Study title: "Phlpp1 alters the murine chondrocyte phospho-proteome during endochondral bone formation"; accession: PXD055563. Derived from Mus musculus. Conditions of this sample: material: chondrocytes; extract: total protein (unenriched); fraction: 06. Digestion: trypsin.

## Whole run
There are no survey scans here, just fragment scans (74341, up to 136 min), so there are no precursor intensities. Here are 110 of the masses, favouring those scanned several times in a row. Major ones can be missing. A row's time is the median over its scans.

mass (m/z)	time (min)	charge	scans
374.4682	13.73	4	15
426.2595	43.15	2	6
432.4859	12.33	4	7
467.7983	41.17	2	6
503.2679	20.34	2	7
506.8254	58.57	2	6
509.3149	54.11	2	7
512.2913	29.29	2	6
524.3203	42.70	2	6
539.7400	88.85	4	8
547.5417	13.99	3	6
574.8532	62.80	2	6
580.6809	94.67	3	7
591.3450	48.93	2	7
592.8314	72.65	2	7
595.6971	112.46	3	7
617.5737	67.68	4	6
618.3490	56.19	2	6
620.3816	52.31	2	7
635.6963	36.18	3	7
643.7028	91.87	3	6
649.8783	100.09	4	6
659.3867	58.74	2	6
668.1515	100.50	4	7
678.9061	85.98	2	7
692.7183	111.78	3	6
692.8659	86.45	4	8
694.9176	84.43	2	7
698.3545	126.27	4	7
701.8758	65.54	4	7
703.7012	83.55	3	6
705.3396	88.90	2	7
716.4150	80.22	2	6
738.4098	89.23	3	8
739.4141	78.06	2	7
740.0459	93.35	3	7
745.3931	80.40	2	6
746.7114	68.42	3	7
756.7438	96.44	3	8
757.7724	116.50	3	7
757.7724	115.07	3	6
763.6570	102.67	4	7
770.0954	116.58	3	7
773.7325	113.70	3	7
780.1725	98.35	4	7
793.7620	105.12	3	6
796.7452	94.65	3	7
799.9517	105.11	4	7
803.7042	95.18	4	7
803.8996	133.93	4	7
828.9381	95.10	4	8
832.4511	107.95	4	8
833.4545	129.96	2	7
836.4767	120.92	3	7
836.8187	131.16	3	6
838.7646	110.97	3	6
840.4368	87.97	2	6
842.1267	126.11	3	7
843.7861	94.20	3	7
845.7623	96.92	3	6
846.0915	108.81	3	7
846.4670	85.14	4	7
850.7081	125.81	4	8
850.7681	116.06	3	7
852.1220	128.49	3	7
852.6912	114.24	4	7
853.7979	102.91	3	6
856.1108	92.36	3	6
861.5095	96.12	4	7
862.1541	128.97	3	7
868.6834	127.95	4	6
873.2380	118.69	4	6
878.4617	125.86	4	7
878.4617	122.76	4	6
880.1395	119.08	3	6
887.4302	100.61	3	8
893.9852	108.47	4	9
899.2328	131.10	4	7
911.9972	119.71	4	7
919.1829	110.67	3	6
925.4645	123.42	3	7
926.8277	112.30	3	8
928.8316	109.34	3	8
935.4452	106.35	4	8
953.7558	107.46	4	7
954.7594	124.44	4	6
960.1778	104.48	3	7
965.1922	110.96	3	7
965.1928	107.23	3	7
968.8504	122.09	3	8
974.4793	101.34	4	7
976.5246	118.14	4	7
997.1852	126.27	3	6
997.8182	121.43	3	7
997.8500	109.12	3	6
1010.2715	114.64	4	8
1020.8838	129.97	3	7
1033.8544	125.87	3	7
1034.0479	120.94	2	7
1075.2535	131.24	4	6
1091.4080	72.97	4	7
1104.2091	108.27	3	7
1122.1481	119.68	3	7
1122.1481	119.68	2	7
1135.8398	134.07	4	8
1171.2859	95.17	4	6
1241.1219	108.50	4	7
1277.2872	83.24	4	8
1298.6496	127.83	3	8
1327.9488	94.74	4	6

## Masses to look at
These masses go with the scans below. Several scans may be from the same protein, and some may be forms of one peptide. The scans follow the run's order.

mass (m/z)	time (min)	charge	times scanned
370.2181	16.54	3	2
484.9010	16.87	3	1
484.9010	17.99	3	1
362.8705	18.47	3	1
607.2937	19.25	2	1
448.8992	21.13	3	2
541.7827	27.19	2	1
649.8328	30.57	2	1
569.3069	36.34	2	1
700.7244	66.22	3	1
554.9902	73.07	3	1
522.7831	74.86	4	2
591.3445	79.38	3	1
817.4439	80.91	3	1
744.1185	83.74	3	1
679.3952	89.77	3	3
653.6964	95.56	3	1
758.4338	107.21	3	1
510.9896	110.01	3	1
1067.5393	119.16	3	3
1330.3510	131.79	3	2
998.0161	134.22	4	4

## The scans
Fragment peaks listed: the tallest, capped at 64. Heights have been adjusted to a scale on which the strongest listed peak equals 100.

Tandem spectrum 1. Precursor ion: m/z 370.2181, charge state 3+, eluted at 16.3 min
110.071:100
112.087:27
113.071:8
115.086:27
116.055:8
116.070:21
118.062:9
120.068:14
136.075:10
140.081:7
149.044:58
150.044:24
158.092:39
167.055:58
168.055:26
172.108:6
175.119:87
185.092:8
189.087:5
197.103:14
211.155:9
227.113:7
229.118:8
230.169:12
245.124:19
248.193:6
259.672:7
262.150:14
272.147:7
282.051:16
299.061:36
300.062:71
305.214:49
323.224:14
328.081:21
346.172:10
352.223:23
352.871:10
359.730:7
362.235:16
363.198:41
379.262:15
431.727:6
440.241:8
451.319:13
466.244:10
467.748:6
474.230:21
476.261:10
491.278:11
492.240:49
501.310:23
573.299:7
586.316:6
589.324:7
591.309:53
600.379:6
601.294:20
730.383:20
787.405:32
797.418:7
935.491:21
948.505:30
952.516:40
ID: (tmtpro)-GRVETSR (confidence 99%)
From: Matrin-3 (Matr3, Q8K310)
Peak assignments:
110.071:100 unknown
112.087:27 immonium R-NH3
113.071:8 unknown
115.086:27 unknown
116.055:8 unknown
116.070:21 unknown
118.062:9 unknown
120.068:14 unknown
136.075:10 unknown
140.081:7 unknown
149.044:58 unknown
150.044:24 unknown
158.092:39 y1-NH3
167.055:58 unknown
168.055:26 unknown
172.108:6 unknown
175.119:87 y1
185.092:8 unknown
189.087:5 unknown
197.103:14 unknown
211.155:9 unknown
227.113:7 unknown
229.118:8 unknown
230.169:12 unknown
245.124:19 y2-NH3
248.193:6 unknown
259.672:7 b2(2+)
262.150:14 y2
272.147:7 unknown
282.051:16 unknown
299.061:36 unknown
300.062:71 unknown
305.214:49 intact tag
323.224:14 unknown
328.081:21 unknown
346.172:10 y3-NH3
352.223:23 unknown
352.871:10 unknown
359.730:7 unknown
362.235:16 b1
363.198:41 y3
379.262:15 unknown
431.727:6 unknown
440.241:8 unknown
451.319:13 unknown
466.244:10 unknown
467.748:6 unknown
474.230:21 y4-H2O
476.261:10 unknown
491.278:11 unknown
492.240:49 y4
501.310:23 b2-NH3
573.299:7 y5-H2O
586.316:6 unknown
589.324:7 unknown
591.309:53 y5
600.379:6 b3-NH3
601.294:20 unknown
730.383:20 y6-NH3
787.405:32 unknown
797.418:7 unknown
935.491:21 unknown
948.505:30 unknown
952.516:40 unknown

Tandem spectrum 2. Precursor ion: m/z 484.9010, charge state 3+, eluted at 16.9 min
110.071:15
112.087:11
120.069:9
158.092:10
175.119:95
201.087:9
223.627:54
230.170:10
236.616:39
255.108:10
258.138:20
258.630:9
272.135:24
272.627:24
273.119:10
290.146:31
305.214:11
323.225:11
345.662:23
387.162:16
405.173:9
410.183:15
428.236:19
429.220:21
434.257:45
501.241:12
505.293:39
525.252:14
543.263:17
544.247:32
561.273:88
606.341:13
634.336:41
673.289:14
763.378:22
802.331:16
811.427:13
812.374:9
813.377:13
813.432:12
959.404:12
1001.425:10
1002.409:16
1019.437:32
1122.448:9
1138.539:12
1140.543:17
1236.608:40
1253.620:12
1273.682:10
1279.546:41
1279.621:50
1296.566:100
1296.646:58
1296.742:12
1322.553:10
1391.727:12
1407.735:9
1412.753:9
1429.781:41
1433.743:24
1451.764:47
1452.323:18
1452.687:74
ID: (tmtpro)-EAEEEN(deam)RDR (confidence 99%)
From: Ribosome biogenesis protein BRX1 homolog (Brix1, Q9DCA5)
Peak assignments:
110.071:15 unknown
112.087:11 immonium R-NH3
120.069:9 unknown
158.092:10 y1-NH3
175.119:95 y1
201.087:9 internal AE
223.627:54 y3(2+)
230.170:10 unknown
236.616:39 unknown
255.108:10 unknown
258.138:20 unknown
258.630:9 unknown
272.135:24 y2-H2O
272.627:24 y4-NH3(2+)
273.119:10 y2-NH3
290.146:31 y2
305.214:11 intact tag
323.225:11 unknown
345.662:23 y5(2+)
387.162:16 internal N(deam)RD
405.173:9 unknown
410.183:15 y6(2+)
428.236:19 y3-H2O
429.220:21 y3-NH3
434.257:45 b1
501.241:12 unknown
505.293:39 b2
525.252:14 unknown
543.263:17 y4-H2O
544.247:32 y4-NH3
561.273:88 y4
606.341:13 a3
634.336:41 b3
673.289:14 y5-NH3
763.378:22 b4
802.331:16 y6-NH3
811.427:13 unknown
812.374:9 unknown
813.377:13 unknown
813.432:12 unknown
959.404:12 unknown
1001.425:10 y8-H2O
1002.409:16 y8-NH3
1019.437:32 y8
1122.448:9 unknown
1138.539:12 unknown
1140.543:17 unknown
1236.608:40 unknown
1253.620:12 unknown
1273.682:10 unknown
1279.546:41 unknown
1279.621:50 unknown
1296.566:100 unknown
1296.646:58 unknown
1296.742:12 unknown
1322.553:10 unknown
1391.727:12 unknown
1407.735:9 unknown
1412.753:9 unknown
1429.781:41 unknown
1433.743:24 unknown
1451.764:47 unknown
1452.323:18 unknown
1452.687:74 prec

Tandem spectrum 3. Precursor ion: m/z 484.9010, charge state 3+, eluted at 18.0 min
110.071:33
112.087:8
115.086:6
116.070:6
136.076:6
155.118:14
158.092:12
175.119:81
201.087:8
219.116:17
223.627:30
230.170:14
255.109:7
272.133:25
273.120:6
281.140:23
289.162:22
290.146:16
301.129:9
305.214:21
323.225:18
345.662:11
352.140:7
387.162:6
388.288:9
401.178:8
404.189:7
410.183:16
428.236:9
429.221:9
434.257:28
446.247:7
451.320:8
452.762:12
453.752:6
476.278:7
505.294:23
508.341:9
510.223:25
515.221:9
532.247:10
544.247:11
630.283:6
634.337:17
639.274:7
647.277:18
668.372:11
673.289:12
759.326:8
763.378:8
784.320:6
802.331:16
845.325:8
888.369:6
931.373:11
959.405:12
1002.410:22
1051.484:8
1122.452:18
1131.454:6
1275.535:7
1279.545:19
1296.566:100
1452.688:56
Same precursor as scan 2. Recurring here: that scan's b2, b3, b4, y1, y2, y3(2+), y5(2+) and y6(2+).
ID: (tmtpro)-EAEEEN(deam)RDR (confidence 99%)
From: Ribosome biogenesis protein BRX1 homolog (Brix1, Q9DCA5)
Peak assignments:
110.071:33 unknown
112.087:8 immonium R-NH3
115.086:6 unknown
116.070:6 unknown
136.076:6 unknown
155.118:14 unknown
158.092:12 y1-NH3
175.119:81 y1
201.087:8 internal AE
219.116:17 unknown
223.627:30 y3(2+)
230.170:14 unknown
255.109:7 unknown
272.133:25 y2-H2O
273.120:6 y2-NH3
281.140:23 y4(2+)
289.162:22 unknown
290.146:16 y2
301.129:9 unknown
305.214:21 intact tag
323.225:18 unknown
345.662:11 y5(2+)
352.140:7 unknown
387.162:6 internal N(deam)RD
388.288:9 unknown
401.178:8 y6-H2O(2+)
404.189:7 unknown
410.183:16 y6(2+)
428.236:9 y3-H2O
429.221:9 y3-NH3
434.257:28 b1
446.247:7 y3
451.320:8 unknown
452.762:12 unknown
453.752:6 unknown
476.278:7 unknown
505.294:23 b2
508.341:9 unknown
510.223:25 y8(2+)
515.221:9 unknown
532.247:10 unknown
544.247:11 y4-NH3
630.283:6 unknown
634.337:17 b3
639.274:7 unknown
647.277:18 unknown
668.372:11 unknown
673.289:12 y5-NH3
759.326:8 unknown
763.378:8 b4
784.320:6 unknown
802.331:16 y6-NH3
845.325:8 unknown
888.369:6 unknown
931.373:11 y7-NH3
959.405:12 unknown
1002.410:22 y8-NH3
1051.484:8 unknown
1122.452:18 unknown
1131.454:6 unknown
1275.535:7 unknown
1279.545:19 unknown
1296.566:100 unknown
1452.688:56 prec

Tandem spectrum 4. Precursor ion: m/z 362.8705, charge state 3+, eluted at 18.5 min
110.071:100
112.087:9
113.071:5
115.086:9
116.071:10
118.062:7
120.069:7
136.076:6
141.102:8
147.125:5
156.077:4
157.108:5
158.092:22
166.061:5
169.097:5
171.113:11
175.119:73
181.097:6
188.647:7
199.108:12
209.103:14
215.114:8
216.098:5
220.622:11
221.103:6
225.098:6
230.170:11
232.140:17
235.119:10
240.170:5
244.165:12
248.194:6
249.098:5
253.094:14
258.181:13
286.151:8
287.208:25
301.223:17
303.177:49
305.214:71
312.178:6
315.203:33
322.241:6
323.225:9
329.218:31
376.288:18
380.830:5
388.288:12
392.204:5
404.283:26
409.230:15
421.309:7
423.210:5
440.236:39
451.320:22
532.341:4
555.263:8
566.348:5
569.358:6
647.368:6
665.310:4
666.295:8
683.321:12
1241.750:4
ID: (tmtpro)-VQDHAGR (confidence 99%)
From: Beta-gamma crystallin domain containing 3 (Crybg3, A0A338P6N4)
Peak assignments:
110.071:100 immonium H
112.087:9 immonium R-NH3
113.071:5 unknown
115.086:9 unknown
116.071:10 unknown
118.062:7 unknown
120.069:7 unknown
136.076:6 unknown
141.102:8 unknown
147.125:5 unknown
156.077:4 unknown
157.108:5 y1-H2O
158.092:22 y1-NH3
166.061:5 unknown
169.097:5 unknown
171.113:11 unknown
175.119:73 y1
181.097:6 unknown
188.647:7 unknown
199.108:12 unknown
209.103:14 internal HA
215.114:8 y2-NH3
216.098:5 unknown
220.622:11 y4(2+)
221.103:6 unknown
225.098:6 internal DH-CO
230.170:11 unknown
232.140:17 y2
235.119:10 unknown
240.170:5 unknown
244.165:12 unknown
248.194:6 unknown
249.098:5 unknown
253.094:14 internal DH
258.181:13 unknown
286.151:8 y3-NH3
287.208:25 unknown
301.223:17 unknown
303.177:49 y3
305.214:71 intact tag
312.178:6 unknown
315.203:33 unknown
322.241:6 unknown
323.225:9 unknown
329.218:31 unknown
376.288:18 a1
380.830:5 unknown
388.288:12 unknown
392.204:5 unknown
404.283:26 b1
409.230:15 unknown
421.309:7 unknown
423.210:5 y4-NH3
440.236:39 y4
451.320:22 unknown
532.341:4 b2
555.263:8 y5
566.348:5 unknown
569.358:6 unknown
647.368:6 b3
665.310:4 y6-H2O
666.295:8 y6-NH3
683.321:12 y6
1241.750:4 unknown

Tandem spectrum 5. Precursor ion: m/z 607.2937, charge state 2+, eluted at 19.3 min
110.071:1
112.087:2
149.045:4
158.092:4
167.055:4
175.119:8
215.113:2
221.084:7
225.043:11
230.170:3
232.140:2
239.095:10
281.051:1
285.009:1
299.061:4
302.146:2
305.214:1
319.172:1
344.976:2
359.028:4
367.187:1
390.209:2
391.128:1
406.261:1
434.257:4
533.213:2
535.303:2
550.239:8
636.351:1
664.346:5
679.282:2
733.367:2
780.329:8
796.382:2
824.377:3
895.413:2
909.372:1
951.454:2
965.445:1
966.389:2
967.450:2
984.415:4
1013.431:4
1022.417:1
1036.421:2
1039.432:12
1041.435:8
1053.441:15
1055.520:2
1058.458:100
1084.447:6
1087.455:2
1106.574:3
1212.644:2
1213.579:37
ID: (tmtpro)-ETEC(cam)ASGR (confidence 99%)
From: Beta-gamma crystallin domain containing 3 (Crybg3, A0A338P6N4)
Peak assignments:
110.071:1 unknown
112.087:2 immonium R-NH3
149.045:4 unknown
158.092:4 y1-NH3
167.055:4 unknown
175.119:8 y1
215.113:2 y2-NH3
221.084:7 unknown
225.043:11 unknown
230.170:3 unknown
232.140:2 y2
239.095:10 unknown
281.051:1 unknown
285.009:1 unknown
299.061:4 unknown
302.146:2 y3-NH3
305.214:1 intact tag
319.172:1 y3
344.976:2 unknown
359.028:4 unknown
367.187:1 unknown
390.209:2 y4
391.128:1 unknown
406.261:1 a1
434.257:4 b1
533.213:2 y5-NH3
535.303:2 b2
550.239:8 y5
636.351:1 a3
664.346:5 b3
679.282:2 y6
733.367:2 unknown
780.329:8 y7
796.382:2 a4
824.377:3 b4
895.413:2 b5
909.372:1 unknown
951.454:2 unknown
965.445:1 unknown
966.389:2 unknown
967.450:2 unknown
984.415:4 unknown
1013.431:4 unknown
1022.417:1 unknown
1036.421:2 unknown
1039.432:12 unknown
1041.435:8 unknown
1053.441:15 unknown
1055.520:2 unknown
1058.458:100 unknown
1084.447:6 unknown
1087.455:2 unknown
1106.574:3 unknown
1212.644:2 unknown
1213.579:37 prec

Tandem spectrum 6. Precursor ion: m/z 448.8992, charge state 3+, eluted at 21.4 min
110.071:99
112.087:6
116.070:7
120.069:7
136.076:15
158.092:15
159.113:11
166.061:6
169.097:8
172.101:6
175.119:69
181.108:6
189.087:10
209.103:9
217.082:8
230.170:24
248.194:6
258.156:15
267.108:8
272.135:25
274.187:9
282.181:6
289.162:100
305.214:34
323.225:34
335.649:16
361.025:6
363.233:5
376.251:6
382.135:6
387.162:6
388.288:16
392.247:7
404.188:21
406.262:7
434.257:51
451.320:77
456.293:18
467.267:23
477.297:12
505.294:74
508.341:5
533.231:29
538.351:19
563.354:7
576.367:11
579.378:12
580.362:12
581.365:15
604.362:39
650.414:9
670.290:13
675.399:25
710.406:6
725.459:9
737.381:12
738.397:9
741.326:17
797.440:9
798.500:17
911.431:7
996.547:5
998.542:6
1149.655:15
ID: (tmtpro)-EAVAHEN(deam)NR (confidence 99%)
From: Gamma-soluble NSF attachment protein (Napg, Q9CWZ7)
Peak assignments:
110.071:99 immonium H
112.087:6 immonium R-NH3
116.070:7 unknown
120.069:7 unknown
136.076:15 unknown
158.092:15 y1-NH3
159.113:11 unknown
166.061:6 unknown
169.097:8 unknown
172.101:6 unknown
175.119:69 y1
181.108:6 internal AH-CO
189.087:10 unknown
209.103:9 internal AH
217.082:8 unknown
230.170:24 unknown
248.194:6 unknown
258.156:15 unknown
267.108:8 internal HE
272.135:25 y2-NH3
274.187:9 unknown
282.181:6 unknown
289.162:100 y2
305.214:34 intact tag
323.225:34 unknown
335.649:16 y5(2+)
361.025:6 unknown
363.233:5 unknown
376.251:6 unknown
382.135:6 internal HEN(deam)
387.162:6 y3-NH3
388.288:16 unknown
392.247:7 unknown
404.188:21 y3
406.262:7 a1
434.257:51 b1
451.320:77 unknown
456.293:18 unknown
467.267:23 unknown
477.297:12 a2
505.294:74 b2
508.341:5 unknown
533.231:29 y4
538.351:19 unknown
563.354:7 unknown
576.367:11 a3
579.378:12 unknown
580.362:12 unknown
581.365:15 unknown
604.362:39 b3
650.414:9 unknown
670.290:13 y5
675.399:25 b4
710.406:6 unknown
725.459:9 unknown
737.381:12 unknown
738.397:9 unknown
741.326:17 y6
797.440:9 unknown
798.500:17 unknown
911.431:7 y8
996.547:5 unknown
998.542:6 unknown
1149.655:15 unknown

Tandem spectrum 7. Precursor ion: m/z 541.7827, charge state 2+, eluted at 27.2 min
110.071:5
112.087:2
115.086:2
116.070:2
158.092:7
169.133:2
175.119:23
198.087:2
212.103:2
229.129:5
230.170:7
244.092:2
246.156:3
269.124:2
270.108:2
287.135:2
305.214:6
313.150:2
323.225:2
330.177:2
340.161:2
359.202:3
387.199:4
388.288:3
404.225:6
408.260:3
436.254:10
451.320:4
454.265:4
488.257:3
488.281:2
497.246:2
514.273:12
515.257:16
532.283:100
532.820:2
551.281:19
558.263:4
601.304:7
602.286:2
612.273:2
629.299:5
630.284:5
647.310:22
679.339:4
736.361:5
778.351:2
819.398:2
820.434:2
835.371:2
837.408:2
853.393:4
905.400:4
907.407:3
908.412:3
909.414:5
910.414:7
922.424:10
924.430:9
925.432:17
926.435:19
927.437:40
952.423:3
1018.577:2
ID: (tmtpro)-MN(deam)QGTAR (confidence 99%)
From: Matrin-3 (Matr3, Q8K310)
Peak assignments:
110.071:5 unknown
112.087:2 immonium R-NH3
115.086:2 unknown
116.070:2 unknown
158.092:7 y1-NH3
169.133:2 unknown
175.119:23 y1
198.087:2 unknown
212.103:2 unknown
229.129:5 y2-NH3
230.170:7 unknown
244.092:2 internal N(deam)Q
246.156:3 y2
269.124:2 internal QGT-H2O
270.108:2 unknown
287.135:2 internal QGT
305.214:6 intact tag
313.150:2 unknown
323.225:2 unknown
330.177:2 y3-NH3
340.161:2 unknown
359.202:3 unknown
387.199:4 y4-NH3
388.288:3 unknown
404.225:6 y4
408.260:3 a1
436.254:10 b1
451.320:4 unknown
454.265:4 unknown
488.257:3 unknown
488.281:2 unknown
497.246:2 unknown
514.273:12 y5-H2O
515.257:16 y5-NH3
532.283:100 y5
532.820:2 unknown
551.281:19 b2
558.263:4 unknown
601.304:7 unknown
602.286:2 unknown
612.273:2 unknown
629.299:5 y6-H2O
630.284:5 y6-NH3
647.310:22 y6
679.339:4 b3
736.361:5 b4
778.351:2 unknown
819.398:2 b5-H2O
820.434:2 unknown
835.371:2 unknown
837.408:2 b5
853.393:4 unknown
905.400:4 unknown
907.407:3 unknown
908.412:3 unknown
909.414:5 unknown
910.414:7 unknown
922.424:10 unknown
924.430:9 unknown
925.432:17 unknown
926.435:19 unknown
927.437:40 unknown
952.423:3 unknown
1018.577:2 unknown

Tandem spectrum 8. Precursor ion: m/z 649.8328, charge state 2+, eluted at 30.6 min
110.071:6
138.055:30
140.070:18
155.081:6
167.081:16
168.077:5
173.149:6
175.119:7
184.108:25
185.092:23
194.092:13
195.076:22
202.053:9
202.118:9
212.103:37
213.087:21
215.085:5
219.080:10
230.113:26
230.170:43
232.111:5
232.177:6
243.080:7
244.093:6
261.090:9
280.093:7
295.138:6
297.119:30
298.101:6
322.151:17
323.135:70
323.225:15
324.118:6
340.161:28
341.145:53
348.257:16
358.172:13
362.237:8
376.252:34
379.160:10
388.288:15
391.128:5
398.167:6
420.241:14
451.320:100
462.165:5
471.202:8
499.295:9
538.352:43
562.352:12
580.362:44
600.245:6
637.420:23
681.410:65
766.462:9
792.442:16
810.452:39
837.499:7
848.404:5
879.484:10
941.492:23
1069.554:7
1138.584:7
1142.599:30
ID: QTQMETEK(tmtpro) (confidence 99%)
From: Presequence protease, mitochondrial (Pitrm1, Q8K411)
Peak assignments:
110.071:6 unknown
138.055:30 unknown
140.070:18 unknown
155.081:6 unknown
167.081:16 unknown
168.077:5 unknown
173.149:6 unknown
175.119:7 unknown
184.108:25 unknown
185.092:23 unknown
194.092:13 unknown
195.076:22 unknown
202.053:9 unknown
202.118:9 a2
212.103:37 b2-H2O
213.087:21 b2-NH3
215.085:5 unknown
219.080:10 unknown
230.113:26 b2
230.170:43 unknown
232.111:5 unknown
232.177:6 unknown
243.080:7 internal ME-H2O
244.093:6 unknown
261.090:9 internal ME
280.093:7 unknown
295.138:6 unknown
297.119:30 unknown
298.101:6 unknown
322.151:17 unknown
323.135:70 unknown
323.225:15 unknown
324.118:6 unknown
340.161:28 b3-H2O
341.145:53 b3-NH3
348.257:16 unknown
358.172:13 b3
362.237:8 unknown
376.252:34 unknown
379.160:10 unknown
388.288:15 unknown
391.128:5 unknown
398.167:6 unknown
420.241:14 unknown
451.320:100 y1
462.165:5 unknown
471.202:8 b4-H2O
499.295:9 unknown
538.352:43 unknown
562.352:12 y2-H2O
580.362:44 y2
600.245:6 b5-H2O
637.420:23 unknown
681.410:65 y3
766.462:9 unknown
792.442:16 y4-H2O
810.452:39 y4
837.499:7 unknown
848.404:5 unknown
879.484:10 unknown
941.492:23 y5
1069.554:7 y6
1138.584:7 unknown
1142.599:30 unknown

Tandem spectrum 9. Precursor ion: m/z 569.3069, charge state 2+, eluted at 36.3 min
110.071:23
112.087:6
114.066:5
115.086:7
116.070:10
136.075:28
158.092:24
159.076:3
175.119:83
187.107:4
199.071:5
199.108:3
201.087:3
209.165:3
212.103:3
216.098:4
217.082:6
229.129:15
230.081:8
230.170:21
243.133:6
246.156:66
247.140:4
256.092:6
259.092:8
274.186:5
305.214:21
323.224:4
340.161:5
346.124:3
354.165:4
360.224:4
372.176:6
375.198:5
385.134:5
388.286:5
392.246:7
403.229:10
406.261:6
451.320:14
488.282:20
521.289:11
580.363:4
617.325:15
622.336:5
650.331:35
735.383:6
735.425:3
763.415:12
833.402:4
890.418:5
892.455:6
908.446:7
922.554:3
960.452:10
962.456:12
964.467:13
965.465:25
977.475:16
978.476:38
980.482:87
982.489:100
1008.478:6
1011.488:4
ID: (tmtpro)-SEELEAR (confidence 90%)
From: Transforming growth factor beta-2 proprotein (Tgfb2, P27090)
Peak assignments:
110.071:23 unknown
112.087:6 immonium R-NH3
114.066:5 unknown
115.086:7 unknown
116.070:10 unknown
136.075:28 unknown
158.092:24 y1-NH3
159.076:3 unknown
175.119:83 y1
187.107:4 unknown
199.071:5 unknown
199.108:3 unknown
201.087:3 unknown
209.165:3 unknown
212.103:3 unknown
216.098:4 unknown
217.082:6 unknown
229.129:15 y2-NH3
230.081:8 unknown
230.170:21 unknown
243.133:6 unknown
246.156:66 y2
247.140:4 unknown
256.092:6 unknown
259.092:8 unknown
274.186:5 unknown
305.214:21 intact tag
323.224:4 unknown
340.161:5 unknown
346.124:3 unknown
354.165:4 internal EEL-H2O
360.224:4 unknown
372.176:6 internal EEL
375.198:5 y3
385.134:5 unknown
388.286:5 unknown
392.246:7 b1
403.229:10 unknown
406.261:6 unknown
451.320:14 unknown
488.282:20 y4
521.289:11 b2
580.363:4 unknown
617.325:15 y5
622.336:5 a3
650.331:35 b3
735.383:6 unknown
735.425:3 a4
763.415:12 b4
833.402:4 unknown
890.418:5 unknown
892.455:6 b5
908.446:7 unknown
922.554:3 unknown
960.452:10 unknown
962.456:12 unknown
964.467:13 unknown
965.465:25 unknown
977.475:16 unknown
978.476:38 unknown
980.482:87 unknown
982.489:100 unknown
1008.478:6 unknown
1011.488:4 unknown

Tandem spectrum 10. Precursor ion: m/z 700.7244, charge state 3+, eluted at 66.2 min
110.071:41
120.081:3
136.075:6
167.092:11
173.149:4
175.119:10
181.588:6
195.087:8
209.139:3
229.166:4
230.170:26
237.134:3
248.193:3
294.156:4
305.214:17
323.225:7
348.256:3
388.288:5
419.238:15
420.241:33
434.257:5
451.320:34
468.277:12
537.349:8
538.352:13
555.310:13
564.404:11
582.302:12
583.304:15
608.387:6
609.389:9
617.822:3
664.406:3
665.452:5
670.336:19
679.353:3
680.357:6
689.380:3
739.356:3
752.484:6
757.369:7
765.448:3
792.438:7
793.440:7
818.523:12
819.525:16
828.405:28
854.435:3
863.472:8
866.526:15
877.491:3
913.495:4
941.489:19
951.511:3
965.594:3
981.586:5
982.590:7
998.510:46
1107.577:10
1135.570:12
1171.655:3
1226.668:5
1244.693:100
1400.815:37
ID: (tmtpro)-YSN(deam)SALGHVNSTIK(tmtpro) (confidence 99%)
From: Reticulon-4 (Rtn4, Q99P72)
Peak assignments:
110.071:41 immonium H
120.081:3 unknown
136.075:6 immonium Y
167.092:11 unknown
173.149:4 unknown
175.119:10 unknown
181.588:6 unknown
195.087:8 unknown
209.139:3 unknown
229.166:4 unknown
230.170:26 unknown
237.134:3 unknown
248.193:3 unknown
294.156:4 internal GHV
305.214:17 intact tag
323.225:7 unknown
348.256:3 unknown
388.288:5 unknown
419.238:15 unknown
420.241:33 unknown
434.257:5 unknown
451.320:34 y1
468.277:12 b1
537.349:8 unknown
538.352:13 unknown
555.310:13 b2
564.404:11 y2
582.302:12 unknown
583.304:15 unknown
608.387:6 unknown
609.389:9 unknown
617.822:3 b9(2+)
664.406:3 unknown
665.452:5 y3
670.336:19 b3
679.353:3 unknown
680.357:6 unknown
689.380:3 unknown
739.356:3 b4-H2O
752.484:6 y4
757.369:7 b4
765.448:3 unknown
792.438:7 unknown
793.440:7 unknown
818.523:12 unknown
819.525:16 unknown
828.405:28 b5
854.435:3 unknown
863.472:8 unknown
866.526:15 y5
877.491:3 unknown
913.495:4 a6
941.489:19 b6
951.511:3 unknown
965.594:3 y6
981.586:5 unknown
982.590:7 unknown
998.510:46 b7
1107.577:10 a8
1135.570:12 b8
1171.655:3 unknown
1226.668:5 unknown
1244.693:100 unknown
1400.815:37 unknown

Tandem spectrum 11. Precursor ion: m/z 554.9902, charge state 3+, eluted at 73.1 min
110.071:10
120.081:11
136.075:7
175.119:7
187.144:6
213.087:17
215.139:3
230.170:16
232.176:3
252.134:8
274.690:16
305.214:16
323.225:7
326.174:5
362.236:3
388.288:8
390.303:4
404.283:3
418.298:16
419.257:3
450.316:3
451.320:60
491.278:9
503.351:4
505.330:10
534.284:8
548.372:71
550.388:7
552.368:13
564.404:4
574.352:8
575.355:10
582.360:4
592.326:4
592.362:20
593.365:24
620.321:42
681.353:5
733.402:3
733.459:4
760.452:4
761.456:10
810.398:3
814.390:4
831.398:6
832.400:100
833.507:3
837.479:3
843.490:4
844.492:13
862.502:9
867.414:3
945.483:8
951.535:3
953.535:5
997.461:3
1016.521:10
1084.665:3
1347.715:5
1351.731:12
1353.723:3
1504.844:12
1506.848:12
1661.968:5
ID: (tmtpro)-GEEPDIAVPK(tmtpro) (confidence 99%)
From: Coiled-coil domain-containing protein 137 (Ccdc137, Q8R0K4)
Peak assignments:
110.071:10 unknown
120.081:11 unknown
136.075:7 unknown
175.119:7 unknown
187.144:6 unknown
213.087:17 internal PD
215.139:3 unknown
230.170:16 unknown
232.176:3 unknown
252.134:8 unknown
274.690:16 y2(2+)
305.214:16 intact tag
323.225:7 unknown
326.174:5 unknown
362.236:3 b1
388.288:8 unknown
390.303:4 unknown
404.283:3 unknown
418.298:16 unknown
419.257:3 unknown
450.316:3 unknown
451.320:60 y1
491.278:9 b2
503.351:4 unknown
505.330:10 unknown
534.284:8 unknown
548.372:71 y2
550.388:7 unknown
552.368:13 unknown
564.404:4 unknown
574.352:8 unknown
575.355:10 unknown
582.360:4 unknown
592.326:4 a3
592.362:20 unknown
593.365:24 unknown
620.321:42 b3
681.353:5 unknown
733.402:3 unknown
733.459:4 unknown
760.452:4 unknown
761.456:10 unknown
810.398:3 unknown
814.390:4 b5-H2O
831.398:6 unknown
832.400:100 b5
833.507:3 unknown
837.479:3 unknown
843.490:4 unknown
844.492:13 unknown
862.502:9 unknown
867.414:3 unknown
945.483:8 b6
951.535:3 unknown
953.535:5 unknown
997.461:3 unknown
1016.521:10 b7
1084.665:3 unknown
1347.715:5 unknown
1351.731:12 unknown
1353.723:3 unknown
1504.844:12 unknown
1506.848:12 unknown
1661.968:5 unknown

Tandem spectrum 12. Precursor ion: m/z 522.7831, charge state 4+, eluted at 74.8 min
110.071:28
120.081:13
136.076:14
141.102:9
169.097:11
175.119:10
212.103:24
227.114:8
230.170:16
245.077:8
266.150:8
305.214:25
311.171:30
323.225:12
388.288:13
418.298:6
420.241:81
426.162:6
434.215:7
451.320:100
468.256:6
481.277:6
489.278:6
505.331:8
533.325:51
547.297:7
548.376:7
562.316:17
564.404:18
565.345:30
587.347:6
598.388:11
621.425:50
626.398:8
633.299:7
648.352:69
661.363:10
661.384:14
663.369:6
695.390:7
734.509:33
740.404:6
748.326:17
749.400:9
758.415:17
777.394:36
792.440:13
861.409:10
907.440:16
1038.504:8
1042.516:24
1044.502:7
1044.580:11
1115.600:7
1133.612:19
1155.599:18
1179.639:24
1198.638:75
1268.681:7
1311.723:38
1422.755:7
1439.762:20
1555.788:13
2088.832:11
ID: (tmtpro)-DLDELSRYPEDK(tmtpro) (confidence 99%)
From: Matrin-3 (Matr3, Q8K310)
Peak assignments:
110.071:28 unknown
120.081:13 unknown
136.076:14 immonium Y
141.102:9 unknown
169.097:11 unknown
175.119:10 unknown
212.103:24 unknown
227.114:8 unknown
230.170:16 unknown
245.077:8 internal DE
266.150:8 unknown
305.214:25 intact tag
311.171:30 unknown
323.225:12 unknown
388.288:13 unknown
418.298:6 unknown
420.241:81 b1
426.162:6 unknown
434.215:7 unknown
451.320:100 y1
468.256:6 unknown
481.277:6 unknown
489.278:6 unknown
505.331:8 a2
533.325:51 b2
547.297:7 y6-H2O(2+)
548.376:7 unknown
562.316:17 unknown
564.404:18 unknown
565.345:30 unknown
587.347:6 unknown
598.388:11 unknown
621.425:50 unknown
626.398:8 unknown
633.299:7 unknown
648.352:69 b3
661.363:10 unknown
661.384:14 unknown
663.369:6 unknown
695.390:7 y3
734.509:33 unknown
740.404:6 unknown
748.326:17 unknown
749.400:9 a4
758.415:17 unknown
777.394:36 b4
792.440:13 y4
861.409:10 unknown
907.440:16 unknown
1038.504:8 unknown
1042.516:24 unknown
1044.502:7 unknown
1044.580:11 unknown
1115.600:7 b7-H2O
1133.612:19 b7
1155.599:18 unknown
1179.639:24 unknown
1198.638:75 y7
1268.681:7 unknown
1311.723:38 y8
1422.755:7 y9-H2O
1439.762:20 unknown
1555.788:13 y10
2088.832:11 unknown

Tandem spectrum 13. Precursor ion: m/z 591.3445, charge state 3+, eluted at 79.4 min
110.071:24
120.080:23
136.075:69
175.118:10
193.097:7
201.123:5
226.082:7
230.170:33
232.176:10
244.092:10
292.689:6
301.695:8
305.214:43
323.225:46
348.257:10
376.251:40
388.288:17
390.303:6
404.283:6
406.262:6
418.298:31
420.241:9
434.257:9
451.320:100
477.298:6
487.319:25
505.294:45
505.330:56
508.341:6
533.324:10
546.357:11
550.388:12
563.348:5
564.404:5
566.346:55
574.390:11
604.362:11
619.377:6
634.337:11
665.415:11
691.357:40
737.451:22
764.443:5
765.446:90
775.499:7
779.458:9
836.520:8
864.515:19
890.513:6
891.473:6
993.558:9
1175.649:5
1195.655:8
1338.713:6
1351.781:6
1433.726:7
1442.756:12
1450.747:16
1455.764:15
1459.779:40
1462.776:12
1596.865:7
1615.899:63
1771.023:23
ID: (tmtpro)-LSPYVENVDK(tmtpro) (confidence 90%)
From: Beta-gamma crystallin domain containing 3 (Crybg3, A0A338P6N4)
Peak assignments:
110.071:24 unknown
120.080:23 unknown
136.075:69 immonium Y
175.118:10 unknown
193.097:7 unknown
201.123:5 unknown
226.082:7 internal EN-H2O
230.170:33 unknown
232.176:10 unknown
244.092:10 internal EN
292.689:6 unknown
301.695:8 unknown
305.214:43 intact tag
323.225:46 unknown
348.257:10 unknown
376.251:40 unknown
388.288:17 unknown
390.303:6 a1
404.283:6 unknown
406.262:6 unknown
418.298:31 b1
420.241:9 unknown
434.257:9 unknown
451.320:100 y1
477.298:6 unknown
487.319:25 b2-H2O
505.294:45 unknown
505.330:56 b2
508.341:6 unknown
533.324:10 unknown
546.357:11 unknown
550.388:12 unknown
563.348:5 unknown
564.404:5 unknown
566.346:55 y2
574.390:11 a3
604.362:11 unknown
619.377:6 unknown
634.337:11 unknown
665.415:11 y3
691.357:40 unknown
737.451:22 a4
764.443:5 unknown
765.446:90 b4
775.499:7 unknown
779.458:9 y4
836.520:8 a5
864.515:19 b5
890.513:6 unknown
891.473:6 y5-NH3
993.558:9 b6
1175.649:5 unknown
1195.655:8 unknown
1338.713:6 unknown
1351.781:6 unknown
1433.726:7 unknown
1442.756:12 unknown
1450.747:16 unknown
1455.764:15 unknown
1459.779:40 unknown
1462.776:12 unknown
1596.865:7 unknown
1615.899:63 unknown
1771.023:23 unknown

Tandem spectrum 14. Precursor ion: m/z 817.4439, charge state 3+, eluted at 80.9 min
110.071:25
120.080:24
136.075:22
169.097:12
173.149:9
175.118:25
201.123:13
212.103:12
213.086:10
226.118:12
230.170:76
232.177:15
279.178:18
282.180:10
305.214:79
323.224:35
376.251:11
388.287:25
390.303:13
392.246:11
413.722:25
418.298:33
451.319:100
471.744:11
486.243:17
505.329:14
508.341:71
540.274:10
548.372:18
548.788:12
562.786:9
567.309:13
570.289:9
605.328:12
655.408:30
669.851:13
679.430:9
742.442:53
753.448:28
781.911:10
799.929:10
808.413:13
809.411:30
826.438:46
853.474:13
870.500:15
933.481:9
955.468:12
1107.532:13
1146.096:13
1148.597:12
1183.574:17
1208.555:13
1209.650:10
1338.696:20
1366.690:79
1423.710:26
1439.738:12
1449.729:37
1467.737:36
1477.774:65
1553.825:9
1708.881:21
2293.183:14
ID: (tmtpro)-SYRDPNSIETLQSFGK(tmtpro) (confidence 99%)
From: Presequence protease, mitochondrial (Pitrm1, Q8K411)
Peak assignments:
110.071:25 unknown
120.080:24 immonium F
136.075:22 immonium Y
169.097:12 unknown
173.149:9 unknown
175.118:25 unknown
201.123:13 internal SI
212.103:12 internal PN
213.086:10 internal DP
226.118:12 unknown
230.170:76 unknown
232.177:15 unknown
279.178:18 unknown
282.180:10 unknown
305.214:79 intact tag
323.224:35 unknown
376.251:11 unknown
388.287:25 unknown
390.303:13 unknown
392.246:11 b1
413.722:25 b4(2+)
418.298:33 unknown
451.319:100 y1
471.744:11 unknown
486.243:17 unknown
505.329:14 unknown
508.341:71 y2
540.274:10 unknown
548.372:18 unknown
548.788:12 unknown
562.786:9 b7(2+)
567.309:13 unknown
570.289:9 unknown
605.328:12 unknown
655.408:30 y3
669.851:13 unknown
679.430:9 unknown
742.442:53 y4
753.448:28 unknown
781.911:10 b11-H2O(2+)
799.929:10 unknown
808.413:13 unknown
809.411:30 b4-NH3
826.438:46 b4
853.474:13 y5-NH3
870.500:15 y5
933.481:9 unknown
955.468:12 unknown
1107.532:13 b7-NH3
1146.096:13 unknown
1148.597:12 unknown
1183.574:17 unknown
1208.555:13 unknown
1209.650:10 unknown
1338.696:20 a9
1366.690:79 b9
1423.710:26 unknown
1439.738:12 a10
1449.729:37 b10-H2O
1467.737:36 b10
1477.774:65 unknown
1553.825:9 unknown
1708.881:21 b12
2293.183:14 unknown

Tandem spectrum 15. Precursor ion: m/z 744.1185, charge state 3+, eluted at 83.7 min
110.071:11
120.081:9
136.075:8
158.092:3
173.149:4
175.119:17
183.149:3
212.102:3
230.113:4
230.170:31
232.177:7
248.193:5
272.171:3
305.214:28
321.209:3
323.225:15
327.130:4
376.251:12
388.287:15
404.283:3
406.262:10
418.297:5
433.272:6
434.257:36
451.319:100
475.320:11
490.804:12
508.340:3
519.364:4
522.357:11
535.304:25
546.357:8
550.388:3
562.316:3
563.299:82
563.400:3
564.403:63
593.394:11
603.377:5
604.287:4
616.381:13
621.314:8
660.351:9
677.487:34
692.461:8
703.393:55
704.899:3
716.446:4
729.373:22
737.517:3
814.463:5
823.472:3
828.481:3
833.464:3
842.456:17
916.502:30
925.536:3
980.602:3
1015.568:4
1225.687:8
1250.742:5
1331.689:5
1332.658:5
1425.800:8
ID: (tmtpro)-K(tmtpro)QN(deam)GMGLSIVAAK(tmtpro) (confidence 98%)
From: Afadin (Afdn, Q9QZQ1)
Peak assignments:
110.071:11 unknown
120.081:9 unknown
136.075:8 unknown
158.092:3 unknown
173.149:4 unknown
175.119:17 unknown
183.149:3 unknown
212.102:3 unknown
230.113:4 unknown
230.170:31 unknown
232.177:7 unknown
248.193:5 unknown
272.171:3 unknown
305.214:28 intact tag
321.209:3 unknown
323.225:15 unknown
327.130:4 unknown
376.251:12 unknown
388.287:15 unknown
404.283:3 unknown
406.262:10 unknown
418.297:5 unknown
433.272:6 unknown
434.257:36 unknown
451.319:100 y1
475.320:11 unknown
490.804:12 b3(2+)
508.340:3 unknown
519.364:4 unknown
522.357:11 y2
535.304:25 unknown
546.357:8 unknown
550.388:3 unknown
562.316:3 unknown
563.299:82 unknown
563.400:3 unknown
564.403:63 unknown
593.394:11 y3
603.377:5 unknown
604.287:4 unknown
616.381:13 unknown
621.314:8 unknown
660.351:9 unknown
677.487:34 unknown
692.461:8 y4
703.393:55 unknown
704.899:3 unknown
716.446:4 unknown
729.373:22 unknown
737.517:3 b1
814.463:5 unknown
823.472:3 unknown
828.481:3 unknown
833.464:3 unknown
842.456:17 unknown
916.502:30 unknown
925.536:3 unknown
980.602:3 b3
1015.568:4 unknown
1225.687:8 b6
1250.742:5 y10
1331.689:5 unknown
1332.658:5 unknown
1425.800:8 b8

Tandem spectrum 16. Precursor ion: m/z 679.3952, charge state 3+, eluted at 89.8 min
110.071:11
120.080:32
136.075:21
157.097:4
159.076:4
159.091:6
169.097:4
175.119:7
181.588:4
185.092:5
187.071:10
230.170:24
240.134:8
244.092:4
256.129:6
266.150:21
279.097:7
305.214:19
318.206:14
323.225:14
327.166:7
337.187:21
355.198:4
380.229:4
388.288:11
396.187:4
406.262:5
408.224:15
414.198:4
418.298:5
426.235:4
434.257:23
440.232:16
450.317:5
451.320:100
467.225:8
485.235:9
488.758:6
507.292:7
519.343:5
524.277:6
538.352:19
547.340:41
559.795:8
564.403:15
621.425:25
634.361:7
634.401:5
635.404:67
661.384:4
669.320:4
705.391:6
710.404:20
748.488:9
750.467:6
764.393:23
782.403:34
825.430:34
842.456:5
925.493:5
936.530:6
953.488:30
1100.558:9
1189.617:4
ID: SPAASAPSLPPAAAVLPSK(tmtpro) (confidence 99%)
From: Reticulon-4 (Rtn4, Q99P72)
Peak assignments:
110.071:11 unknown
120.080:32 unknown
136.075:21 unknown
157.097:4 a2
159.076:4 unknown
159.091:6 unknown
169.097:4 unknown
175.119:7 unknown
181.588:4 unknown
185.092:5 b2
187.071:10 unknown
230.170:24 unknown
240.134:8 internal PAA
244.092:4 unknown
256.129:6 b3
266.150:21 internal PPA
279.097:7 unknown
305.214:19 intact tag
318.206:14 y3(2+)
323.225:14 unknown
327.166:7 b4
337.187:21 internal PPAA
355.198:4 unknown
380.229:4 unknown
388.288:11 unknown
396.187:4 b5-H2O
406.262:5 unknown
408.224:15 internal PPAAA
414.198:4 b5
418.298:5 unknown
426.235:4 unknown
434.257:23 unknown
440.232:16 unknown
450.317:5 unknown
451.320:100 y1
467.225:8 b6-H2O
485.235:9 b6
488.758:6 unknown
507.292:7 internal PPAAAV
519.343:5 unknown
524.277:6 unknown
538.352:19 y2
547.340:41 unknown
559.795:8 unknown
564.403:15 unknown
621.425:25 unknown
634.361:7 unknown
634.401:5 unknown
635.404:67 y3
661.384:4 unknown
669.320:4 b8
705.391:6 unknown
710.404:20 unknown
748.488:9 y4
750.467:6 unknown
764.393:23 b9-H2O
782.403:34 b9
825.430:34 unknown
842.456:5 unknown
925.493:5 unknown
936.530:6 unknown
953.488:30 unknown
1100.558:9 unknown
1189.617:4 b14

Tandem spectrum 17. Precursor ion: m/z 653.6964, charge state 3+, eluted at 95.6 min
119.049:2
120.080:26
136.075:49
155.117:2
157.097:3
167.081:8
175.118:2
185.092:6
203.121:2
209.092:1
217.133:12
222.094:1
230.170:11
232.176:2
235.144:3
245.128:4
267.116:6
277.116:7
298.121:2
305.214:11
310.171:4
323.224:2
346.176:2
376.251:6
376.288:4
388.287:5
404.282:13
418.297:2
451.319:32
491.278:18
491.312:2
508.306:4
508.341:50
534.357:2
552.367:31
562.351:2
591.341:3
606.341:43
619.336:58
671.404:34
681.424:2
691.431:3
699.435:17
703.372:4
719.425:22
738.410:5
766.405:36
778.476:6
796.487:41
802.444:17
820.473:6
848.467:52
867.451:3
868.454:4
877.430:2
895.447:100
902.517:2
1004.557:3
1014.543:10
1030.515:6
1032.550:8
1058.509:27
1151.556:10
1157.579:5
ID: (tmtpro)-VSDIEPSMPFTK(tmtpro) (confidence 99%)
From: Presequence protease, mitochondrial (Pitrm1, Q8K411)
Peak assignments:
119.049:2 unknown
120.080:26 immonium F
136.075:49 unknown
155.117:2 unknown
157.097:3 unknown
167.081:8 unknown
175.118:2 unknown
185.092:6 unknown
203.121:2 unknown
209.092:1 unknown
217.133:12 unknown
222.094:1 unknown
230.170:11 unknown
232.176:2 unknown
235.144:3 unknown
245.128:4 unknown
267.116:6 unknown
277.116:7 unknown
298.121:2 unknown
305.214:11 intact tag
310.171:4 unknown
323.224:2 unknown
346.176:2 internal PFT
376.251:6 unknown
376.288:4 a1
388.287:5 unknown
404.282:13 b1
418.297:2 unknown
451.319:32 y1
491.278:18 unknown
491.312:2 b2
508.306:4 unknown
508.341:50 unknown
534.357:2 y2-H2O
552.367:31 y2
562.351:2 unknown
591.341:3 unknown
606.341:43 b3
619.336:58 unknown
671.404:34 unknown
681.424:2 y3-H2O
691.431:3 a4
699.435:17 y3
703.372:4 unknown
719.425:22 b4
738.410:5 unknown
766.405:36 unknown
778.476:6 y4-H2O
796.487:41 y4
802.444:17 unknown
820.473:6 a5
848.467:52 b5
867.451:3 unknown
868.454:4 unknown
877.430:2 unknown
895.447:100 unknown
902.517:2 unknown
1004.557:3 a7
1014.543:10 unknown
1030.515:6 unknown
1032.550:8 b7
1058.509:27 unknown
1151.556:10 unknown
1157.579:5 unknown
Probably mixed in: (tmtpro)-ADQFEYVMYGK(tmtpro) (3+), giving b2 491.278, y2 508.341, b3 619.336, y3 671.404, b4 766.405, y4 802.444, b5 895.447, b6 1058.509, b7 1157.579

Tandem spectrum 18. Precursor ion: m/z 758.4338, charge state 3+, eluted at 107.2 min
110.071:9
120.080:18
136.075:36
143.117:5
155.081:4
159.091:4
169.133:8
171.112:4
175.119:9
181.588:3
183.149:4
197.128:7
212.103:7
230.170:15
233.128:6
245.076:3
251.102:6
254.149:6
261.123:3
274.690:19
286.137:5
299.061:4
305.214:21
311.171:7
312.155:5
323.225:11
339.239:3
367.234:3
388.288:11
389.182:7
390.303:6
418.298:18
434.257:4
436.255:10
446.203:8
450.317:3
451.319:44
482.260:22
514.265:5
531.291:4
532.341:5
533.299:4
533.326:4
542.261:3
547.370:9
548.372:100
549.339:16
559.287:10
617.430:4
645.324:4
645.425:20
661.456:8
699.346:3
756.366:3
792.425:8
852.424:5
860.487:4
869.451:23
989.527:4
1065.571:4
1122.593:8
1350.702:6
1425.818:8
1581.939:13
ID: IGPYQPNVPVGIDYVIPK(tmtpro) (confidence 99%)
From: Matrin-3 (Matr3, Q8K310)
Peak assignments:
110.071:9 unknown
120.080:18 unknown
136.075:36 immonium Y
143.117:5 a2
155.081:4 internal GP
159.091:4 unknown
169.133:8 internal VP-CO
171.112:4 b2
175.119:9 unknown
181.588:3 unknown
183.149:4 unknown
197.128:7 internal VP
212.103:7 internal PN
230.170:15 unknown
233.128:6 internal PY-CO
245.076:3 unknown
251.102:6 unknown
254.149:6 internal PVG
261.123:3 internal PY
274.690:19 y2(2+)
286.137:5 internal GID
299.061:4 unknown
305.214:21 intact tag
311.171:7 internal PNV
312.155:5 unknown
323.225:11 unknown
339.239:3 unknown
367.234:3 internal PVGI
388.288:11 unknown
389.182:7 internal PYQ
390.303:6 unknown
418.298:18 unknown
434.257:4 unknown
436.255:10 unknown
446.203:8 internal GPYQ
450.317:3 unknown
451.319:44 y1
482.260:22 internal PVGID
514.265:5 unknown
531.291:4 a5
532.341:5 unknown
533.299:4 unknown
533.326:4 unknown
542.261:3 b5-NH3
547.370:9 unknown
548.372:100 y2
549.339:16 unknown
559.287:10 b5
617.430:4 unknown
645.324:4 internal PVGIDY
645.425:20 unknown
661.456:8 y3
699.346:3 internal PYQPNV
756.366:3 unknown
792.425:8 unknown
852.424:5 b8-NH3
860.487:4 unknown
869.451:23 b8
989.527:4 unknown
1065.571:4 b10
1122.593:8 b11
1350.702:6 b13
1425.818:8 unknown
1581.939:13 unknown

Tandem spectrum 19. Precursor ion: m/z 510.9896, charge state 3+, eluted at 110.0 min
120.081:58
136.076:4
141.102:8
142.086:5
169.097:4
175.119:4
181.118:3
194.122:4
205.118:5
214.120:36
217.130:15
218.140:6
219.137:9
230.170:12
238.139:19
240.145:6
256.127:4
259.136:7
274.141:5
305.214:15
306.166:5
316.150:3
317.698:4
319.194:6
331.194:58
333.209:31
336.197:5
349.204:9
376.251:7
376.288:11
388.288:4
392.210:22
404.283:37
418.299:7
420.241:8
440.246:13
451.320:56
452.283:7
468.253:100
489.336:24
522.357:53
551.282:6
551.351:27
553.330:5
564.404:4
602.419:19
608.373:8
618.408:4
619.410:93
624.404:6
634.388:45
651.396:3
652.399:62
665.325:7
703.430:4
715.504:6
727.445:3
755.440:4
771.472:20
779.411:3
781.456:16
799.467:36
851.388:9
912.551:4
ID: (tmtpro)-VFTFLPAK(tmtpro) (confidence 99%)
From: F-box only protein 22 (Fbxo22, Q78JE5)
Peak assignments:
120.081:58 immonium F
136.076:4 unknown
141.102:8 internal PA-CO
142.086:5 unknown
169.097:4 internal PA
175.119:4 unknown
181.118:3 unknown
194.122:4 unknown
205.118:5 unknown
214.120:36 unknown
217.130:15 unknown
218.140:6 unknown
219.137:9 unknown
230.170:12 unknown
238.139:19 unknown
240.145:6 unknown
256.127:4 unknown
259.136:7 unknown
274.141:5 unknown
305.214:15 intact tag
306.166:5 unknown
316.150:3 unknown
317.698:4 unknown
319.194:6 unknown
331.194:58 unknown
333.209:31 unknown
336.197:5 unknown
349.204:9 unknown
376.251:7 unknown
376.288:11 a1
388.288:4 unknown
392.210:22 unknown
404.283:37 b1
418.299:7 unknown
420.241:8 unknown
440.246:13 unknown
451.320:56 y1
452.283:7 unknown
468.253:100 unknown
489.336:24 unknown
522.357:53 y2
551.282:6 unknown
551.351:27 b2
553.330:5 unknown
564.404:4 unknown
602.419:19 unknown
608.373:8 unknown
618.408:4 unknown
619.410:93 y3
624.404:6 a3
634.388:45 b3-H2O
651.396:3 unknown
652.399:62 b3
665.325:7 unknown
703.430:4 unknown
715.504:6 unknown
727.445:3 unknown
755.440:4 unknown
771.472:20 a4
779.411:3 unknown
781.456:16 b4-H2O
799.467:36 b4
851.388:9 unknown
912.551:4 b5

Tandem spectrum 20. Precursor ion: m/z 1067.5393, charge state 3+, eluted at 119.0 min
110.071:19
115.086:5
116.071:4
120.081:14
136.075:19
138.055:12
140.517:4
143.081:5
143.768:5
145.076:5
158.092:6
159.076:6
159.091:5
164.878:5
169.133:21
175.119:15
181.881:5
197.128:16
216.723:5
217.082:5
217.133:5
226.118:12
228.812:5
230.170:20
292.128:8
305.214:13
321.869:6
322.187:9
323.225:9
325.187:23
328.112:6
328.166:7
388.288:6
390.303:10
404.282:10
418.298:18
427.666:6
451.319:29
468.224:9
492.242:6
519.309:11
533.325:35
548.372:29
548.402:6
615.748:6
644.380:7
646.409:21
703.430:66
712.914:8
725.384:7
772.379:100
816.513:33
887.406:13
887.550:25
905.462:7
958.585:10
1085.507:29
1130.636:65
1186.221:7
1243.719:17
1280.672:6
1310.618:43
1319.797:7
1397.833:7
ID: (tmtpro)-LDIGLAAGDIPVQYC(cam)PQPTN(deam)GMVYFR (confidence 99%)
From: Presequence protease, mitochondrial (Pitrm1, Q8K411)
Peak assignments:
110.071:19 unknown
115.086:5 internal AA-CO
116.071:4 unknown
120.081:14 immonium F
136.075:19 immonium Y
138.055:12 unknown
140.517:4 unknown
143.081:5 internal AA
143.768:5 unknown
145.076:5 unknown
158.092:6 y1-NH3
159.076:6 unknown
159.091:5 unknown
164.878:5 unknown
169.133:21 internal PV-CO
175.119:15 y1
181.881:5 unknown
197.128:16 internal PV
216.723:5 unknown
217.082:5 internal TN(deam)
217.133:5 unknown
226.118:12 internal PQ
228.812:5 unknown
230.170:20 unknown
292.128:8 internal QY
305.214:13 intact tag
321.869:6 unknown
322.187:9 y2
323.225:9 unknown
325.187:23 internal PVQ
328.112:6 unknown
328.166:7 unknown
388.288:6 unknown
390.303:10 a1
404.282:10 unknown
418.298:18 b1
427.666:6 unknown
451.319:29 unknown
468.224:9 y3-NH3
492.242:6 unknown
519.309:11 unknown
533.325:35 b2
548.372:29 unknown
548.402:6 unknown
615.748:6 unknown
644.380:7 unknown
646.409:21 b3
703.430:66 b4
712.914:8 unknown
725.384:7 unknown
772.379:100 y6
816.513:33 b5
887.406:13 y7
887.550:25 b6
905.462:7 unknown
958.585:10 b7
1085.507:29 y9
1130.636:65 b9
1186.221:7 unknown
1243.719:17 b10
1280.672:6 unknown
1310.618:43 y11
1319.797:7 unknown
1397.833:7 unknown

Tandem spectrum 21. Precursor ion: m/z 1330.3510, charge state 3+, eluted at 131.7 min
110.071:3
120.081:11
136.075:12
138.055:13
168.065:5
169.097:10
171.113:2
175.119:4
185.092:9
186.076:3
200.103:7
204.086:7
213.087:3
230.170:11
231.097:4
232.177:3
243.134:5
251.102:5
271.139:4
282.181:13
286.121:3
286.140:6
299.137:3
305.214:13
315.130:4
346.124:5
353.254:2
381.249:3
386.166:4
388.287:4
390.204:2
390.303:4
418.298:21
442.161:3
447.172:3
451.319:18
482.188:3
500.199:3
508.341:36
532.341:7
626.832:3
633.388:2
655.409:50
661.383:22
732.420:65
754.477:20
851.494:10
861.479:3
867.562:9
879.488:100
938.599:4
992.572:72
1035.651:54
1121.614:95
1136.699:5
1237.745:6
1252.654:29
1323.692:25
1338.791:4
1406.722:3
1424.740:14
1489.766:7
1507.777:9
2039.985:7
ID: (tmtpro)-INEAFIEMATTEDAQAAVDYYTTTPALVFGK(tmtpro) (confidence 99%)
From: Matrin-3 (Matr3, Q8K310)
Peak assignments:
110.071:3 unknown
120.081:11 immonium F
136.075:12 immonium Y
138.055:13 unknown
168.065:5 unknown
169.097:10 internal PA
171.113:2 internal AV
175.119:4 unknown
185.092:9 unknown
186.076:3 unknown
200.103:7 internal AQ
204.086:7 unknown
213.087:3 internal TE-H2O
230.170:11 unknown
231.097:4 internal TE
232.177:3 unknown
243.134:5 internal IE
251.102:5 unknown
271.139:4 internal AQA
282.181:13 internal PAL
286.121:3 unknown
286.140:6 internal AVD
299.137:3 unknown
305.214:13 intact tag
315.130:4 internal NEA
346.124:5 internal TED
353.254:2 unknown
381.249:3 internal PALV
386.166:4 internal DAQA
388.287:4 unknown
390.204:2 internal FIE
390.303:4 a1
418.298:21 b1
442.161:3 internal DYY
447.172:3 internal TTED
451.319:18 y1
482.188:3 unknown
500.199:3 unknown
508.341:36 y2
532.341:7 b2
626.832:3 unknown
633.388:2 a3
655.409:50 y3
661.383:22 b3
732.420:65 b4
754.477:20 y4
851.494:10 a5
861.479:3 b5-H2O
867.562:9 y5
879.488:100 b5
938.599:4 y6
992.572:72 b6
1035.651:54 y7
1121.614:95 b7
1136.699:5 y8
1237.745:6 y9
1252.654:29 b8
1323.692:25 b9
1338.791:4 y10
1406.722:3 b10-H2O
1424.740:14 b10
1489.766:7 unknown
1507.777:9 b11-H2O
2039.985:7 b16

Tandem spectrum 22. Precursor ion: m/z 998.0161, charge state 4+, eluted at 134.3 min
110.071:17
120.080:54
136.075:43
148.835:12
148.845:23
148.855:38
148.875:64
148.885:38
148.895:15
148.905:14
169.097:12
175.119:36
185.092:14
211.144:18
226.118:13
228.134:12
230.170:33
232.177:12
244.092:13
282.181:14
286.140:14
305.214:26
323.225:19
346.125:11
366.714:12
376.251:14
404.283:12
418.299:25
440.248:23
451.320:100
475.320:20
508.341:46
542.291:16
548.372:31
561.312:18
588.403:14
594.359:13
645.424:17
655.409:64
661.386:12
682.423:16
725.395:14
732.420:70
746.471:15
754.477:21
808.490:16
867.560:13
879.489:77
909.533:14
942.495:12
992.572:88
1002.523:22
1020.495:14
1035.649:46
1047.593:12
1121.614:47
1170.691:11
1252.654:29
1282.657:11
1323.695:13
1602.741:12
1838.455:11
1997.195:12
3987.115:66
Same neutral mass as scan 21, in a different charge state, but 3 min later. Recurring here: scan 21's b8, b9, y1, y2, y3, y4, y5 and y7.
ID: (tmtpro)-INEAFIEMATTEDAQAAVDYYTTTPALVFGK(tmtpro) (confidence 90%)
From: Matrin-3 (Matr3, Q8K310)
Peak assignments:
110.071:17 unknown
120.080:54 immonium F
136.075:43 immonium Y
148.835:12 unknown
148.845:23 unknown
148.855:38 unknown
148.875:64 unknown
148.885:38 unknown
148.895:15 unknown
148.905:14 unknown
169.097:12 internal PA
175.119:36 unknown
185.092:14 unknown
211.144:18 unknown
226.118:13 unknown
228.134:12 unknown
230.170:33 unknown
232.177:12 unknown
244.092:13 internal NE
282.181:14 internal PAL
286.140:14 internal AVD
305.214:26 intact tag
323.225:19 unknown
346.125:11 internal TED
366.714:12 unknown
376.251:14 unknown
404.283:12 unknown
418.299:25 b1
440.248:23 unknown
451.320:100 y1
475.320:20 unknown
508.341:46 y2
542.291:16 unknown
548.372:31 unknown
561.312:18 unknown
588.403:14 unknown
594.359:13 unknown
645.424:17 unknown
655.409:64 y3
661.386:12 b3
682.423:16 unknown
725.395:14 unknown
732.420:70 b4
746.471:15 unknown
754.477:21 y4
808.490:16 unknown
867.560:13 y5
879.489:77 b5
909.533:14 unknown
942.495:12 unknown
992.572:88 b6
1002.523:22 unknown
1020.495:14 unknown
1035.649:46 y7
1047.593:12 unknown
1121.614:47 b7
1170.691:11 unknown
1252.654:29 b8
1282.657:11 unknown
1323.695:13 b9
1602.741:12 unknown
1838.455:11 unknown
1997.195:12 unknown
3987.115:66 unknown

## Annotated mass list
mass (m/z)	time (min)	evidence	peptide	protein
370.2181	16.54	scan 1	(tmtpro)-GRVETSR	Matr3
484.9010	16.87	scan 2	(tmtpro)-EAEEEN(deam)RDR	Brix1
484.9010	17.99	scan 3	(tmtpro)-EAEEEN(deam)RDR	Brix1
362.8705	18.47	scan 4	(tmtpro)-VQDHAGR	Crybg3
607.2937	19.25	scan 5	(tmtpro)-ETEC(cam)ASGR	Crybg3
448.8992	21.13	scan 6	(tmtpro)-EAVAHEN(deam)NR	Napg
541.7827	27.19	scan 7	(tmtpro)-MN(deam)QGTAR	Matr3
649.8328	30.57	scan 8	QTQMETEK(tmtpro)	Pitrm1
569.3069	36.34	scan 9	(tmtpro)-SEELEAR	Tgfb2
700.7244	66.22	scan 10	(tmtpro)-YSN(deam)SALGHVNSTIK(tmtpro)	Rtn4
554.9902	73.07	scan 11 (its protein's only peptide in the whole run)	(tmtpro)-GEEPDIAVPK(tmtpro)	Ccdc137 (rests on one peptide)
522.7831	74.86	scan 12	(tmtpro)-DLDELSRYPEDK(tmtpro)	Matr3
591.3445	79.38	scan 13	(tmtpro)-LSPYVENVDK(tmtpro)	Crybg3
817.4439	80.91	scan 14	(tmtpro)-SYRDPNSIETLQSFGK(tmtpro)	Pitrm1
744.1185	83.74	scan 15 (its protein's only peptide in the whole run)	(tmtpro)-K(tmtpro)QN(deam)GMGLSIVAAK(tmtpro)	Afdn (rests on one peptide)
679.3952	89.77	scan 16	SPAASAPSLPPAAAVLPSK(tmtpro)	Rtn4
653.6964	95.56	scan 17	(tmtpro)-VSDIEPSMPFTK(tmtpro)	Pitrm1
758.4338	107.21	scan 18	IGPYQPNVPVGIDYVIPK(tmtpro)	Matr3
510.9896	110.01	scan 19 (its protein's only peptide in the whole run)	(tmtpro)-VFTFLPAK(tmtpro)	Fbxo22 (rests on one peptide)
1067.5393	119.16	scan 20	(tmtpro)-LDIGLAAGDIPVQYC(cam)PQPTN(deam)GMVYFR	Pitrm1
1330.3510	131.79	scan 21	(tmtpro)-INEAFIEMATTEDAQAAVDYYTTTPALVFGK(tmtpro)	Matr3
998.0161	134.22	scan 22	(tmtpro)-INEAFIEMATTEDAQAAVDYYTTTPALVFGK(tmtpro)	Matr3

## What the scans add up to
- Scans 1, 7, 12, 18, 21 and 22: 5 peptides of Matrin-3 (Matr3, Q8K310). These scans cover residues 45-51, 121-132, 392-398, 434-464 and 780-797 of its 846 residues.
- Scans 4, 5 and 13: 3 peptides of Beta-gamma crystallin domain containing 3 (Crybg3, A0A338P6N4). These scans cover residues 520-527 and 2249-2265 of its 2952 residues.
- Scans 8, 14, 17 and 20: 4 peptides of Presequence protease, mitochondrial (Pitrm1, Q8K411). These scans cover residues 514-521, 562-599 and 921-936 of its 1036 residues.
- Scans 10 and 16: 2 peptides of Reticulon-4 (Rtn4, Q99P72). These scans cover residues 109-127 and 1061-1074 of its 1162 residues.